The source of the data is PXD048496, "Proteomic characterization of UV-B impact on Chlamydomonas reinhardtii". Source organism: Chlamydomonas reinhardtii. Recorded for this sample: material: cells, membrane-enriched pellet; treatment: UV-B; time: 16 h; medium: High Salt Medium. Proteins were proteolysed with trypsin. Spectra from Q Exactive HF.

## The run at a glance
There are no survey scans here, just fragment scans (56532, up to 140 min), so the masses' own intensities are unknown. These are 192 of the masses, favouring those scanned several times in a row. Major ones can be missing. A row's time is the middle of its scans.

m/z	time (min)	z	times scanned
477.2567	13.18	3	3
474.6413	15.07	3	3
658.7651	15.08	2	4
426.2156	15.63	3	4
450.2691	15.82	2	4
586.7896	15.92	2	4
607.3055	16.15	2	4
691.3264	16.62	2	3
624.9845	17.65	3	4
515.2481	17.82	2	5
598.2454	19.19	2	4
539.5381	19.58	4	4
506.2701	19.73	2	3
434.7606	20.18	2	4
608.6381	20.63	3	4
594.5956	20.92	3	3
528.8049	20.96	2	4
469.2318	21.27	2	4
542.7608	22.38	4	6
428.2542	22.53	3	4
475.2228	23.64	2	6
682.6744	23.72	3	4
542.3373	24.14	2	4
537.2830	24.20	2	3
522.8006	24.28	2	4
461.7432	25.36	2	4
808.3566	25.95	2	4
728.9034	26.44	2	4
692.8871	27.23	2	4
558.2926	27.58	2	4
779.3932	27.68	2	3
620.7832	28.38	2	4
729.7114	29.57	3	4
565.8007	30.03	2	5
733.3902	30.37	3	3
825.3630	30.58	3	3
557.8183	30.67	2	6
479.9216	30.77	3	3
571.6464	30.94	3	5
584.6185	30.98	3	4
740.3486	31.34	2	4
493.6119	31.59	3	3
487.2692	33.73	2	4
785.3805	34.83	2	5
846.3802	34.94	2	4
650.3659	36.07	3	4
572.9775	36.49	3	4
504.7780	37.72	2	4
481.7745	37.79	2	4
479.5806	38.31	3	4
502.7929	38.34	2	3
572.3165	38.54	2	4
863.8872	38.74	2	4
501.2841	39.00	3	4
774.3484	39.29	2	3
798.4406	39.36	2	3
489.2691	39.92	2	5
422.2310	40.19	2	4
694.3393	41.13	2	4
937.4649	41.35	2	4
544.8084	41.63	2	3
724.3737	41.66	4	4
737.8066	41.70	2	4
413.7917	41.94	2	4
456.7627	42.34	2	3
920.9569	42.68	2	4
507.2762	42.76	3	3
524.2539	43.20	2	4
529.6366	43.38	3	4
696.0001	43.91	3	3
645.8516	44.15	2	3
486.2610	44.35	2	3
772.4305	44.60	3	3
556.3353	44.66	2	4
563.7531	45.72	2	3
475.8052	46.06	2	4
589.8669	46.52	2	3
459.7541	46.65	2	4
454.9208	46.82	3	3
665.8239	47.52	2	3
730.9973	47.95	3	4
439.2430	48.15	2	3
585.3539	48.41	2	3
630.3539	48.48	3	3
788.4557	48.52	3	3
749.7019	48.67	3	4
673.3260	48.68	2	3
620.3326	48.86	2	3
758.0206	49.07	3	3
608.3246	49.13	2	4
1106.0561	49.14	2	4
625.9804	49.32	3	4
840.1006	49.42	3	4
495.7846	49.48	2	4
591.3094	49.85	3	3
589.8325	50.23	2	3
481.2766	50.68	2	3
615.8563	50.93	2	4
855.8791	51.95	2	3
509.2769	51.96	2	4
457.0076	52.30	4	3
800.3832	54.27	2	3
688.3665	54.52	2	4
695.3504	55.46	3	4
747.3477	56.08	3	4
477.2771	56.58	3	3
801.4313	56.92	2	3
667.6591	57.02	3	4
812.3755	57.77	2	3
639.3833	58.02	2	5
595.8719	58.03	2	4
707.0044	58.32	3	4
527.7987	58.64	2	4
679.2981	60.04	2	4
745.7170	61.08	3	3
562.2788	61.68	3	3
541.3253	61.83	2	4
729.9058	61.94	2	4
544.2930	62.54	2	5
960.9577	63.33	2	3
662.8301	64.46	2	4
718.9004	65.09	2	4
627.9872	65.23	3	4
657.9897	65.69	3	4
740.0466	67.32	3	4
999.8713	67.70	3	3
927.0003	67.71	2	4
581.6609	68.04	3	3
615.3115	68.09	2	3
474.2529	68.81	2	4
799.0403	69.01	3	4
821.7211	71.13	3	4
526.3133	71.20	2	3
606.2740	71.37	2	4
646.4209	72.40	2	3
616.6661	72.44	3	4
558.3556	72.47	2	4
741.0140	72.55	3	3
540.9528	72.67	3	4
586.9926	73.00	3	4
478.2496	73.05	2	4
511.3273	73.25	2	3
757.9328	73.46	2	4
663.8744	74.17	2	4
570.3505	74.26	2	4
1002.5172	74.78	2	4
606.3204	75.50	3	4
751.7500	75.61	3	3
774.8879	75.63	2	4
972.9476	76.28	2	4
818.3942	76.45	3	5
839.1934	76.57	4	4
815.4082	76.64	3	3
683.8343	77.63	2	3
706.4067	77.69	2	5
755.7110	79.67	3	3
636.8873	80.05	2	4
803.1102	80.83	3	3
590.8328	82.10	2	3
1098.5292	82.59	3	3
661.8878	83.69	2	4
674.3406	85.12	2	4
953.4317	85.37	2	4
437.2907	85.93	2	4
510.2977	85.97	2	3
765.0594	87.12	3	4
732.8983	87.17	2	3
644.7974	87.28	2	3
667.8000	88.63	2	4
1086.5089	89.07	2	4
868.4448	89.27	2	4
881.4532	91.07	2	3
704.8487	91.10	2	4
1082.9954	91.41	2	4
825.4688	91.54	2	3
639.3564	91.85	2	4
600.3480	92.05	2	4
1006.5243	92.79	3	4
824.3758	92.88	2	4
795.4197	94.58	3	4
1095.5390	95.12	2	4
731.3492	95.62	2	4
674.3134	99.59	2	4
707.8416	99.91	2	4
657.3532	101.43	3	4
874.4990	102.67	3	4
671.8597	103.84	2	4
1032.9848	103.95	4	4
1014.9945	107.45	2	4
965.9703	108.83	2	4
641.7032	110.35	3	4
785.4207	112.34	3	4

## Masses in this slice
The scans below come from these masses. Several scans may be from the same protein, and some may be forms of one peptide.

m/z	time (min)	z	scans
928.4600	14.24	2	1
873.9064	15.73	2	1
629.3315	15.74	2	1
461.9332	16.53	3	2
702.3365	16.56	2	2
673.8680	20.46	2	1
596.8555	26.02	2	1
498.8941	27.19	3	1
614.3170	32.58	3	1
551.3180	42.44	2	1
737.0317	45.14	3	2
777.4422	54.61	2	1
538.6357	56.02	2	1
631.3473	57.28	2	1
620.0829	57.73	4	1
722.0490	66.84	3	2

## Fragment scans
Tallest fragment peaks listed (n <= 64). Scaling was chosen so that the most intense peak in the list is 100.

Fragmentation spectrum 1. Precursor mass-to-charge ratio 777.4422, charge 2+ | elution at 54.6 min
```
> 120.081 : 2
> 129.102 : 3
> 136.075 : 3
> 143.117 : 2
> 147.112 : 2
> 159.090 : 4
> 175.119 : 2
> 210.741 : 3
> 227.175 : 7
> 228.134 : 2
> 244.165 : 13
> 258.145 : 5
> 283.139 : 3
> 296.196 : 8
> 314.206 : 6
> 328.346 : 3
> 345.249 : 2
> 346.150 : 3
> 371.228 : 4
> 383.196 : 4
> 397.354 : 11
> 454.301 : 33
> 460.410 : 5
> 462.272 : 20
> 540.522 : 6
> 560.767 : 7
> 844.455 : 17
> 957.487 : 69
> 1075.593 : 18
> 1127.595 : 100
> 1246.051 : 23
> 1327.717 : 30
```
Proposed sequence: IISLGIGDTTEPLPK - 0.99
From: Aminotransferase class I/classII large domain-containing protein (CHLRE_17g734200v5, A8IW39)
Annotation: 147.11 y(1); 244.17 y(2); 454.30 y(4); 957.49 y(9); 1127.60 y(11); 1327.72 y(13); 227.18 b(2); 314.21 b(3); 129.10 y(1)-H2O; 296.20 b(3)-H2O; 228.13 int(GIG); 258.15 int(SLG); 371.23 int(ISLG)

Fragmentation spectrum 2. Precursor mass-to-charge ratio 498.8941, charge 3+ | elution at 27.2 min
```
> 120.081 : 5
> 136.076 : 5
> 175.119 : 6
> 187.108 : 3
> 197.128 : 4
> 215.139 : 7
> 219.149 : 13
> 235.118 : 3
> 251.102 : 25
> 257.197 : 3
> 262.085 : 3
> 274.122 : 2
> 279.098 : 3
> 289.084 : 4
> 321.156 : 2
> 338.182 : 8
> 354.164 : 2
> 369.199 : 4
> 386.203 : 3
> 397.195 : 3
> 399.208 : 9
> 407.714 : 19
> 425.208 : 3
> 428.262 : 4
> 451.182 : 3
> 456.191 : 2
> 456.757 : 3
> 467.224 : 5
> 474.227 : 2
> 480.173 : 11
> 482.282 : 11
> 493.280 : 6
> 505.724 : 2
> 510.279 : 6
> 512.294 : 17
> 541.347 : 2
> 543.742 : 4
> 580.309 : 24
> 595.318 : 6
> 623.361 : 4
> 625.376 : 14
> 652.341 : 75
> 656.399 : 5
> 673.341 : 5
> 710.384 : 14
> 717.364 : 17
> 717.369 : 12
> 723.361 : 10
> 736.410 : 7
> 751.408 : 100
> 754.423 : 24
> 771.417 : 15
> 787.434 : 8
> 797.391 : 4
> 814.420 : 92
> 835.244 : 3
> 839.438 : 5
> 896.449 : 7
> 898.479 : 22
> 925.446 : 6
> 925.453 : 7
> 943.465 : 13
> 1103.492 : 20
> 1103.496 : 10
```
Proposed sequence: DYIC[Carbamidomethyl]EPHLEYR - 0.99
From: Vacuolar proton pump subunit B (CHLRE_02g076350v5, A8IA45)
Annotation: 175.12 y(1); 338.18 y(2); 467.22 y(3); 580.31 y(4); 717.37 y(5); 814.42 y(6); 407.71 y(6)++; 943.47 y(7); 1103.49 y(8); 279.10 b(2); 321.16 y(2)-NH3; 797.39 y(6)-NH3; 925.45 y(7)-H2O; 543.74 y(8)-NH3++; 505.72 b(8)-H2O++; 251.10 a(2); 136.08 imm(Y)

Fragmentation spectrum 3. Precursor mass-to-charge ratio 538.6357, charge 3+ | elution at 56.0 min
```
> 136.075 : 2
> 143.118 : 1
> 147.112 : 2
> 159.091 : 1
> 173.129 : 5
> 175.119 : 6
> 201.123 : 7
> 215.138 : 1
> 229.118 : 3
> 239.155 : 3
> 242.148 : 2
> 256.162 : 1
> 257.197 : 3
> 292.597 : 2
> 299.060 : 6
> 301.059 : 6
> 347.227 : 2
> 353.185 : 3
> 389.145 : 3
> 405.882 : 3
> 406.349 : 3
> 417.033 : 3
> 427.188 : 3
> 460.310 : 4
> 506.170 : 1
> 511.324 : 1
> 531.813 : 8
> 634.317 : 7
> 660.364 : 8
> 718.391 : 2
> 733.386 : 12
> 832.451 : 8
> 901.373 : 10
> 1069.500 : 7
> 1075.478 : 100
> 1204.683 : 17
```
Proposed sequence: TVAGVSGPLVVVEC[Carbamidomethyl]VK - 0.90
From: Vacuolar proton pump subunit B (CHLRE_02g076350v5, A8IA45)
Annotation: 147.11 y(1); 634.32 y(5); 733.39 y(6); 832.45 y(7); 201.12 b(2); 173.13 a(2)

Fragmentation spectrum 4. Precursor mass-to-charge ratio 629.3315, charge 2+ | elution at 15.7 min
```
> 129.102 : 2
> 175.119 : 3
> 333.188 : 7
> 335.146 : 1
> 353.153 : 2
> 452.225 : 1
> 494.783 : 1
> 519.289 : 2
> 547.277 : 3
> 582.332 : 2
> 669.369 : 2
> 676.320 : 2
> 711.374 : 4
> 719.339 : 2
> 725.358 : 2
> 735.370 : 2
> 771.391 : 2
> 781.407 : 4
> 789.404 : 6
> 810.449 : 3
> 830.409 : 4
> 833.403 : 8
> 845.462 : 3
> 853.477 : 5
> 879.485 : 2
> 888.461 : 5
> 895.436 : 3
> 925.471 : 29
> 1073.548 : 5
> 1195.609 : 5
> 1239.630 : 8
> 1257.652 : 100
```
Proposed sequence: [Formyl]-RGQVLEVDGTR - 0.90
From: Vacuolar proton pump subunit B (CHLRE_02g076350v5, A8IA45)
Annotation: 175.12 y(1); 333.19 y(3); 547.28 y(5); 676.32 y(6); 789.40 y(7); 888.46 y(8); 1073.55 y(10); 582.33 b(5); 711.37 b(6); 810.45 b(7); 925.47 b(8); 771.39 y(7)-H2O; 353.15 b(3)-NH3; 452.23 b(4)-NH3; 1257.65 prec

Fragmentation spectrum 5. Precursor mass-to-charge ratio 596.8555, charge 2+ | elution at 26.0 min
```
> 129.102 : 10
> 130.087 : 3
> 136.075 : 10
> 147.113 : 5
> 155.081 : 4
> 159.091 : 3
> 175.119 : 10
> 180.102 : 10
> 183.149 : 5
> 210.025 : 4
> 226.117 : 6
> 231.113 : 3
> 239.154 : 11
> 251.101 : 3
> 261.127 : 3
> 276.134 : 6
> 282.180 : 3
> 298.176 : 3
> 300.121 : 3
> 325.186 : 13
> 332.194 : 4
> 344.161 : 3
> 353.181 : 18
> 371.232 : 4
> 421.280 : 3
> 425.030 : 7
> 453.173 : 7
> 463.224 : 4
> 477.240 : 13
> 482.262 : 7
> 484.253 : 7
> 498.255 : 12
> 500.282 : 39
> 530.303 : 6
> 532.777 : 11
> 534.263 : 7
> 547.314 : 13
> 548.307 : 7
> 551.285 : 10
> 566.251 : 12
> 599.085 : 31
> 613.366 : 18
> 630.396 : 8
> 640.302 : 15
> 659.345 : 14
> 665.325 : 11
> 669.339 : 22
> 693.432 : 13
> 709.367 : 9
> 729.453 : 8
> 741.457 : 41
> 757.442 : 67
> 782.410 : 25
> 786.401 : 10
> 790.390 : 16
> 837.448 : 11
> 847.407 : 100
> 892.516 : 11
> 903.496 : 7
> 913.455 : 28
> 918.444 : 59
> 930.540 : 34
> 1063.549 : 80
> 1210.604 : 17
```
Proposed sequence: [Gln->pyro-Glu]-QAGLVKLPAGQK - 0.99
From: Vacuolar proton pump subunit B (CHLRE_02g076350v5, A8IA45)
Annotation: 147.11 y(1); 332.19 y(3); 500.28 y(5); 613.37 y(6); 741.46 y(7); 371.23 y(7)++; 353.18 b(4); 693.43 b(7); 129.10 y(1)-H2O; 130.09 y(1)-NH3; 155.08 a(2); 325.19 a(4)

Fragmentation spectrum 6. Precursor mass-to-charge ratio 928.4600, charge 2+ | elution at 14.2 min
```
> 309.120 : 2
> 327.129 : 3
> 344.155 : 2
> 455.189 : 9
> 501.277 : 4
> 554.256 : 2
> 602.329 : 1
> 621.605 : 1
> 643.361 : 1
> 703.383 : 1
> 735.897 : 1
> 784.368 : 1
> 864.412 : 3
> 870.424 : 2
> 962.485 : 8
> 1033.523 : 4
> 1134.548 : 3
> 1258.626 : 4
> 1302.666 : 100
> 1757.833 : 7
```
Proposed sequence: [Gln->pyro-Glu]-QSQQVPATAGTTTTPATGR - 0.90
From: Uncharacterized protein (CHLRE_09g396438v5, A0A2K3DEL6)
Annotation: 501.28 y(5); 602.33 y(6); 703.38 y(7); 962.49 y(10); 1033.52 y(11); 1302.67 y(14); 327.13 b(3); 455.19 b(4); 554.26 b(5); 309.12 b(3)-H2O; 344.16 int(SQQ)

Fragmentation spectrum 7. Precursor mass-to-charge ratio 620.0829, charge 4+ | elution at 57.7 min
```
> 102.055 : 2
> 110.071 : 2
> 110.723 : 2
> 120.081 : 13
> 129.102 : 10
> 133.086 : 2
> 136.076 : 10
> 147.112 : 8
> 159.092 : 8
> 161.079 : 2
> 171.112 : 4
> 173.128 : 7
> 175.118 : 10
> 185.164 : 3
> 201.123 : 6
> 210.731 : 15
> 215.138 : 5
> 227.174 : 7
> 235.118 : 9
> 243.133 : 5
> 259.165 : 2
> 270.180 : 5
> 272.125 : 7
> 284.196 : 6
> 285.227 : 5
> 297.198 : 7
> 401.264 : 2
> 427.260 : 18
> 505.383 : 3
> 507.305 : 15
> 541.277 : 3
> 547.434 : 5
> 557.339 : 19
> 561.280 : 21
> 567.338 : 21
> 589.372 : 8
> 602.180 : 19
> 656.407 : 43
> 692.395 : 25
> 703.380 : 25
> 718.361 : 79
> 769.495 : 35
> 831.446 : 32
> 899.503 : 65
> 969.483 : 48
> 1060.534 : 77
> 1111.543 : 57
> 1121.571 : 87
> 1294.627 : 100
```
Proposed sequence: GQKIPLFSAAGLPHNDIAAQIC[Carbamidomethyl]R - 0.90
From: Vacuolar proton pump subunit B (CHLRE_02g076350v5, A8IA45)
Annotation: 175.12 y(1); 718.36 y(6); 831.45 y(7); 1294.63 y(11); 427.26 b(4); 110.07 imm(H); 120.08 imm(F)

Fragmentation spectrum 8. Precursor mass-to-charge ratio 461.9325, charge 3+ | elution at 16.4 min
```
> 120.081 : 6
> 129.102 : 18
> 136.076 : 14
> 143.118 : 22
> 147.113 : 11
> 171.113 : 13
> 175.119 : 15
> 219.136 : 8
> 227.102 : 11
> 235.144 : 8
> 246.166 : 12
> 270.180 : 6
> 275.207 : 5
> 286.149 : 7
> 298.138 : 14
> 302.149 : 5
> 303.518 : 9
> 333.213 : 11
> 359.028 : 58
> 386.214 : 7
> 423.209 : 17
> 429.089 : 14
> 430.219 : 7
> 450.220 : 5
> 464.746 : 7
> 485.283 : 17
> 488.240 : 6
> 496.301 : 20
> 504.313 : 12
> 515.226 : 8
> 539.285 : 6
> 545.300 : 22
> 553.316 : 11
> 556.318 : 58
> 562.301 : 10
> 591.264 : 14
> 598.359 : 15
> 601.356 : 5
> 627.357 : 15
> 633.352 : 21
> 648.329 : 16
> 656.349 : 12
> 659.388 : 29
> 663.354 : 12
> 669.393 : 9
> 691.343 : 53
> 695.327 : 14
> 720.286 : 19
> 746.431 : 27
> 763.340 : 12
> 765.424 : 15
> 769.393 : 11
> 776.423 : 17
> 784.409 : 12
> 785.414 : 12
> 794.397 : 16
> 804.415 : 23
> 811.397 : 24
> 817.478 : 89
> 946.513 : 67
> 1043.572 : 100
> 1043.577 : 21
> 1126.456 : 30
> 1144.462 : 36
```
Proposed sequence: AVVAPEAIESAAKK - 0.99
From: 60S ribosomal protein L27 (CHLRE_17g701650v5, A8IQC1)
Annotation: 147.11 y(1); 275.21 y(2); 504.31 y(5); 633.35 y(6); 746.43 y(7); 817.48 y(8); 946.51 y(9); 1043.57 y(10); 171.11 b(2); 270.18 b(3); 129.10 y(1)-H2O; 143.12 a(2); 298.14 int(APE)

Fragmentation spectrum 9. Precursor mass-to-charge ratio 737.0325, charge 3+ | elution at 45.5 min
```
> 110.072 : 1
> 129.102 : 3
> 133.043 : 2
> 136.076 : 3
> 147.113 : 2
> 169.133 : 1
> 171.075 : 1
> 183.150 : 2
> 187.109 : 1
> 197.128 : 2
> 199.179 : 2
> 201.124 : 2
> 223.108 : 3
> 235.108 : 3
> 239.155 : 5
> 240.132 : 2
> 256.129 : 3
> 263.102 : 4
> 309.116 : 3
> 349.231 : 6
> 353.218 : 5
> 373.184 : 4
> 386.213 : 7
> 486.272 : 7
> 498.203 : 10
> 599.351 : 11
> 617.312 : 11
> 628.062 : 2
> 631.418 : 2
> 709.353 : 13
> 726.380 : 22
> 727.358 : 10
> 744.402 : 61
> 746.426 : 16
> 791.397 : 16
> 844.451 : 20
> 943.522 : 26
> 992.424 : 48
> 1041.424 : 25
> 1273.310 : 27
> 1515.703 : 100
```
Proposed sequence: RTDIIFFC[Carbamidomethyl]SPNNPTGAAATR - 0.90
From: Aminotransferase class I/classII large domain-containing protein (CHLRE_17g734200v5, A8IW39)
Annotation: 744.40 y(8); 373.18 b(3); 486.27 b(4); 599.35 b(5); 746.43 b(6); 726.38 y(8)-H2O; 256.13 int(PTG); 133.04 imm(C(cam))

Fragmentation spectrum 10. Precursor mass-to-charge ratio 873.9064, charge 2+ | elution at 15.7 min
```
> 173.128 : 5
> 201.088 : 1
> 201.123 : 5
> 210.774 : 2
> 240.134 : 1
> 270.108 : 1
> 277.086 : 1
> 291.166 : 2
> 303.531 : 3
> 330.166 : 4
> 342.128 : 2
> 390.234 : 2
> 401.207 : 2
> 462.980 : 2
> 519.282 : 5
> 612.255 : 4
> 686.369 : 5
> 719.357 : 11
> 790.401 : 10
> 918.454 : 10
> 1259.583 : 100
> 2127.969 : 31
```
Proposed sequence: SLEASPDEQAAEEVGSK - 0.99
From: Uncharacterized protein (CHLRE_09g396438v5, A0A2K3DEL6)
Annotation: 291.17 y(3); 390.23 y(4); 519.28 y(5); 719.36 y(7); 790.40 y(8); 918.45 y(9); 1259.58 y(12); 201.12 b(2); 330.17 b(3); 401.21 b(4); 173.13 a(2); 201.09 int(EA); 342.13 int(PDE)

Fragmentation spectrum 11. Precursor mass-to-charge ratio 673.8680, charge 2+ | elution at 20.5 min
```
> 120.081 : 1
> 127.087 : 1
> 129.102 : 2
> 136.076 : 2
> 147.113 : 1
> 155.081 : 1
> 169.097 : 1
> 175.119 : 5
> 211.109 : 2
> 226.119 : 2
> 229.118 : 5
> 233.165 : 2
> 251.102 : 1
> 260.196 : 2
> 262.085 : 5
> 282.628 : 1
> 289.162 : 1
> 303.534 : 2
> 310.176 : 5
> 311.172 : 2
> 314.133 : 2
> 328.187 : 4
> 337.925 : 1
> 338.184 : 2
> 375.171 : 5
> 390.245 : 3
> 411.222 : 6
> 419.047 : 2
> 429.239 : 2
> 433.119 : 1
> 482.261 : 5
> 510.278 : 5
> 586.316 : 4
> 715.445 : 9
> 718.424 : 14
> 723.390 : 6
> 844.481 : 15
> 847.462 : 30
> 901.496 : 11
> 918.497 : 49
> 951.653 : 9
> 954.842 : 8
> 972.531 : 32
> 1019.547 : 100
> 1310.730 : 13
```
Proposed sequence: [Formyl]-VTVTAESQLSKR - 0.85 / other - 0.15
From: Large ribosomal subunit protein eL22 (CHLRE_07g357850v5, A8JI94)
Annotation: 175.12 y(1); 390.25 y(3); 718.42 y(6); 847.46 y(7); 918.50 y(8); 1019.55 y(9); 510.28 y(9)++; 229.12 b(2); 328.19 b(3); 429.24 b(4); 211.11 b(2)-H2O; 310.18 b(3)-H2O; 411.22 b(4)-H2O; 482.26 b(5)-H2O

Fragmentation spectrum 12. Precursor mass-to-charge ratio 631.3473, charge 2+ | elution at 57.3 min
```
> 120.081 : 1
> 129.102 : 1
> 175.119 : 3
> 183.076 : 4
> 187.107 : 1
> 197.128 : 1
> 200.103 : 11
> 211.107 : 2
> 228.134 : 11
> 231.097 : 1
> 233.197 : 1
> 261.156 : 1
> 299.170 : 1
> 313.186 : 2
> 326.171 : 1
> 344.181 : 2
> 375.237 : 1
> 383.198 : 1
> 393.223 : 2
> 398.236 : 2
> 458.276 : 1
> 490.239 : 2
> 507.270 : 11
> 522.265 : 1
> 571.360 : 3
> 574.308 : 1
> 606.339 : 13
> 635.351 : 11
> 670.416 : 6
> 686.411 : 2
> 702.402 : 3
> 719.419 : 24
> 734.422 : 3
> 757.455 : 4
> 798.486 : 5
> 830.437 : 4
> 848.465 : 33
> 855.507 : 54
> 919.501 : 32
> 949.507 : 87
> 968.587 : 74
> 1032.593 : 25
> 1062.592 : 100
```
Proposed sequence: AQLTELVNFAR - 0.99
From: Aminotransferase class I/classII large domain-containing protein (CHLRE_17g734200v5, A8IW39)
Annotation: 175.12 y(1); 393.22 y(3); 507.27 y(4); 606.34 y(5); 719.42 y(6); 848.47 y(7); 949.51 y(8); 1062.59 y(9); 200.10 b(2); 313.19 b(3); 490.24 y(4)-NH3; 702.40 y(6)-NH3; 183.08 b(2)-NH3; 231.10 int(TE); 326.17 int(LTE-H2O); 344.18 int(LTE); 120.08 imm(F)
Probable second peptide in the scan: VQIGQVLM[Oxidation]SIR, 2+, precursor 630.36. Ions: 228.13 b(2); 375.24 y(3); 635.35 y(5); 734.42 y(6); 919.50 y(8); 1032.59 y(9)

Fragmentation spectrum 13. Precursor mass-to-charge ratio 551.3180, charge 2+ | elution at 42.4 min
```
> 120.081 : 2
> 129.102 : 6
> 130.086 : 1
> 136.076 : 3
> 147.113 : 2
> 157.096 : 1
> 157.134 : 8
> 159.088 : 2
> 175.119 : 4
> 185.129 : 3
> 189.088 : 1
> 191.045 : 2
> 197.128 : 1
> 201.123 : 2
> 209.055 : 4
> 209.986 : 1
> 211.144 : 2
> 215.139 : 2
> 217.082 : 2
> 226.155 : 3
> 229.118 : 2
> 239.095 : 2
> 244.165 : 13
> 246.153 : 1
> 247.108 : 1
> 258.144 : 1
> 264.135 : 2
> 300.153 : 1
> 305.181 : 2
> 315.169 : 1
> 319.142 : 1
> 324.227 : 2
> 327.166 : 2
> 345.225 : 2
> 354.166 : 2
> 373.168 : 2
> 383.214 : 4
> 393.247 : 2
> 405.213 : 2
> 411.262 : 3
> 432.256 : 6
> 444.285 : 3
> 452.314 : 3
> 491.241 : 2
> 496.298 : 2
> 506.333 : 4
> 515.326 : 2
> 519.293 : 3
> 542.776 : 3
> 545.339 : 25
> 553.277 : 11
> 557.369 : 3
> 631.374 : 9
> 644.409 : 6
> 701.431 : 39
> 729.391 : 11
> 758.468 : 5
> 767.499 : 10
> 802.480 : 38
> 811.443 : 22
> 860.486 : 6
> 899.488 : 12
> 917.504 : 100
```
Proposed sequence: ALDTGVLSGLR - 0.99
From: Uncharacterized protein (CHLRE_09g396438v5, A0A2K3DEL6)
Annotation: 175.12 y(1); 345.23 y(3); 432.26 y(4); 545.34 y(5); 644.41 y(6); 701.43 y(7); 802.48 y(8); 917.50 y(9); 185.13 b(2); 300.15 b(3); 899.49 y(9)-H2O; 157.13 a(2); 129.10 int(GV-CO); 157.10 int(GV); 189.09 int(DT-CO); 201.12 int(LS); 217.08 int(DT); 229.12 int(LD); 258.14 int(TGV)

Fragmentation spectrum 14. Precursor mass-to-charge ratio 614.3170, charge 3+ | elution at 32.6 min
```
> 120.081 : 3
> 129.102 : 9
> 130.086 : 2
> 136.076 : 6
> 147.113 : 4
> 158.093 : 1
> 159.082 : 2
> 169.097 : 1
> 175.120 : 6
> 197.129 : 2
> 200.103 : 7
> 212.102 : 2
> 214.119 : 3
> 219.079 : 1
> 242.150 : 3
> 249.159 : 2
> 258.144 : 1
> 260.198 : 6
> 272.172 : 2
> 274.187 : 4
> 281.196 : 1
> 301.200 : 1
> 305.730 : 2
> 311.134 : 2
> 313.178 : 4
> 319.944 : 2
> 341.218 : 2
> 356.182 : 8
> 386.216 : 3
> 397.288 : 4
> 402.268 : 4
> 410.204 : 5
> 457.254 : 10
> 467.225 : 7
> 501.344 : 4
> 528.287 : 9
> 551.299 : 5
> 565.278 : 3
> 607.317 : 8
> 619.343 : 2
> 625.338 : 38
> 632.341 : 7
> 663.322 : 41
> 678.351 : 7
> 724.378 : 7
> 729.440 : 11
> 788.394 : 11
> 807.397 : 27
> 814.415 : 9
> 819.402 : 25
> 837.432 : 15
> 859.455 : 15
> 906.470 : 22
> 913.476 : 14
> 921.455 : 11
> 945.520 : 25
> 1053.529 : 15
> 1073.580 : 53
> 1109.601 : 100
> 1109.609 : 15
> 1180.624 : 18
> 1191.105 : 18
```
Proposed sequence: VAEQLHEVFYPAAGGPR - 0.98
From: Uncharacterized protein (CHLRE_09g396438v5, A0A2K3DEL6)
Annotation: 175.12 y(1); 272.17 y(2); 386.22 y(4); 457.25 y(5); 528.29 y(6); 625.34 y(7); 313.18 y(7)++; 788.39 y(8); 678.35 b(6); 807.40 b(7); 906.47 b(8); 1053.53 b(9); 158.09 y(1)-NH3; 410.20 b(4)-H2O; 200.10 int(AAG); 212.10 int(GGP); 120.08 imm(F); 136.08 imm(Y)

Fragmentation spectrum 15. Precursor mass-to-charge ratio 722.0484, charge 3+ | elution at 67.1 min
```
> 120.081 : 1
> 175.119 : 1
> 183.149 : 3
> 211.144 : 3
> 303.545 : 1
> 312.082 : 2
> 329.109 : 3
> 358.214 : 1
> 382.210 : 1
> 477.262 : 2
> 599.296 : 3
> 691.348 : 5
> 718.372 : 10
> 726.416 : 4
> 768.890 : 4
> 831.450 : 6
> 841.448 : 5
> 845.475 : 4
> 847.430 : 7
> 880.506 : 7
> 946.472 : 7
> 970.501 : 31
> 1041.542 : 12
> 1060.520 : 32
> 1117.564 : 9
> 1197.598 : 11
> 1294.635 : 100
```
Compared with scan 7, this peptide measures about 313.18 Da lighter. Shared peaks include that scan's y(1), y(6), y(7) and y(11).
Proposed sequence: IPLFSAAGLPHNDIAAQIC[Carbamidomethyl]R - 0.90
From: Vacuolar proton pump subunit B (CHLRE_02g076350v5, A8IA45)
Annotation: 175.12 y(1); 718.37 y(6); 831.45 y(7); 946.47 y(8); 1060.52 y(9); 1197.60 y(10); 599.30 y(10)++; 1294.64 y(11); 847.43 y(16)++; 211.14 b(2); 183.15 a(2); 358.21 int(PLF); 120.08 imm(F)

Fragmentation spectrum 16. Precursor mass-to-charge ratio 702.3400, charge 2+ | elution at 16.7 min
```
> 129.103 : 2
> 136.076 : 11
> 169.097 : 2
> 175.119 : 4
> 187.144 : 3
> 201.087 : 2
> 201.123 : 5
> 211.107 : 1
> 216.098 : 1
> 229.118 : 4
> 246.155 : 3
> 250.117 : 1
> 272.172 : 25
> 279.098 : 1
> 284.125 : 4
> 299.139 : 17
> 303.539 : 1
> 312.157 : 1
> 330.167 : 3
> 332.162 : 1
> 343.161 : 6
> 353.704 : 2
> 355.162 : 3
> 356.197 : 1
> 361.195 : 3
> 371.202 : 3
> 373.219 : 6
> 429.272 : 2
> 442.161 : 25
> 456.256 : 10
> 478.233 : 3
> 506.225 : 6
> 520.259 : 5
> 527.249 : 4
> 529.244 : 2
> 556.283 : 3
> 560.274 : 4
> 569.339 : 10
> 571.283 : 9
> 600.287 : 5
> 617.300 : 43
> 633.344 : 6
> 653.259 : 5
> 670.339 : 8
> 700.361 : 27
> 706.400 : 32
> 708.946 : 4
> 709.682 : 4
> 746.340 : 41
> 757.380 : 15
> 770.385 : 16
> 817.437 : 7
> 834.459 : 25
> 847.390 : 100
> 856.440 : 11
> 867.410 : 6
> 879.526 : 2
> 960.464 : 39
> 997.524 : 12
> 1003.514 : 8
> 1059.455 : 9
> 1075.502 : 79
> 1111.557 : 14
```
Proposed sequence: [Formyl]-TVNYQHIM[Oxidation]PTR - 0.40 / other - 0.60
From: 60S ribosomal protein L27 (CHLRE_17g701650v5, A8IQC1), if the peptide is right
Annotation: 175.12 y(1); 373.22 y(3); 520.26 y(4); 633.34 y(5); 229.12 b(2); 343.16 b(3); 506.23 b(4); 356.20 y(3)-NH3; 456.26 y(4)-CH4SO; 569.34 y(5)-CH4SO; 706.40 y(6)-CH4SO; 834.46 y(7)-CH4SO; 997.52 y(8)-CH4SO; 1111.56 y(9)-CH4SO; 211.11 b(2)-H2O; 867.41 b(7)-NH3; 201.12 a(2); 478.23 a(4); 670.34 prec-CH4SO++; 136.08 imm(Y)

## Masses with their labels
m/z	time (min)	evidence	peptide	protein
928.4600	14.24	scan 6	[Gln->pyro-Glu]-QSQQVPATAGTTTTPATGR	Uncharacterized protein (A0A2K3DEL6)
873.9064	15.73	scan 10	SLEASPDEQAAEEVGSK	Uncharacterized protein (A0A2K3DEL6)
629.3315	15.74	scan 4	[Formyl]-RGQVLEVDGTR	Vacuolar proton pump subunit B (A8IA45)
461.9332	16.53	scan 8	AVVAPEAIESAAKK	60S ribosomal protein L27 (A8IQC1)
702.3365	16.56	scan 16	[Formyl]-TVNYQHIM[Oxidation]PTR (only a guess)	60S ribosomal protein L27 (A8IQC1), if the peptide is right
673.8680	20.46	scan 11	[Formyl]-VTVTAESQLSKR	Large ribosomal subunit protein eL22 (A8JI94)
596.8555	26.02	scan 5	[Gln->pyro-Glu]-QAGLVKLPAGQK	Vacuolar proton pump subunit B (A8IA45)
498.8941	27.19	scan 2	DYIC[Carbamidomethyl]EPHLEYR	Vacuolar proton pump subunit B (A8IA45)
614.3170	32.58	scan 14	VAEQLHEVFYPAAGGPR	Uncharacterized protein (A0A2K3DEL6)
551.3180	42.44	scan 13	ALDTGVLSGLR	Uncharacterized protein (A0A2K3DEL6)
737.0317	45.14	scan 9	RTDIIFFC[Carbamidomethyl]SPNNPTGAAATR	Aminotransferase class I/classII large domain-containing protein (A8IW39)
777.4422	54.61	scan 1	IISLGIGDTTEPLPK	Aminotransferase class I/classII large domain-containing protein (A8IW39)
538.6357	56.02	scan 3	TVAGVSGPLVVVEC[Carbamidomethyl]VK	Vacuolar proton pump subunit B (A8IA45)
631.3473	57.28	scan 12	AQLTELVNFAR	Aminotransferase class I/classII large domain-containing protein (A8IW39)
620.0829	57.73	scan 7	GQKIPLFSAAGLPHNDIAAQIC[Carbamidomethyl]R	Vacuolar proton pump subunit B (A8IA45)
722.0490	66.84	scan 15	IPLFSAAGLPHNDIAAQIC[Carbamidomethyl]R	Vacuolar proton pump subunit B (A8IA45)

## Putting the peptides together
- Scans 1, 9 and 12: 3 peptides of Aminotransferase class I/classII large domain-containing protein (CHLRE_17g734200v5, A8IW39). These scans cover residues 71-85 and 209-239 of its 441 residues.
- Scans 2, 3, 4, 5, 7 and 15: 6 peptides of Vacuolar proton pump subunit B (CHLRE_02g076350v5, A8IA45). These scans cover residues 22-48, 67-77 and 170-204 of its 504 residues.
- Scans 6, 10, 13 and 14: 4 peptides of Uncharacterized protein (CHLRE_09g396438v5, A0A2K3DEL6). These scans cover residues 1156-1172, 1377-1387, 1512-1530 and 1785-1801 of its 1939 residues.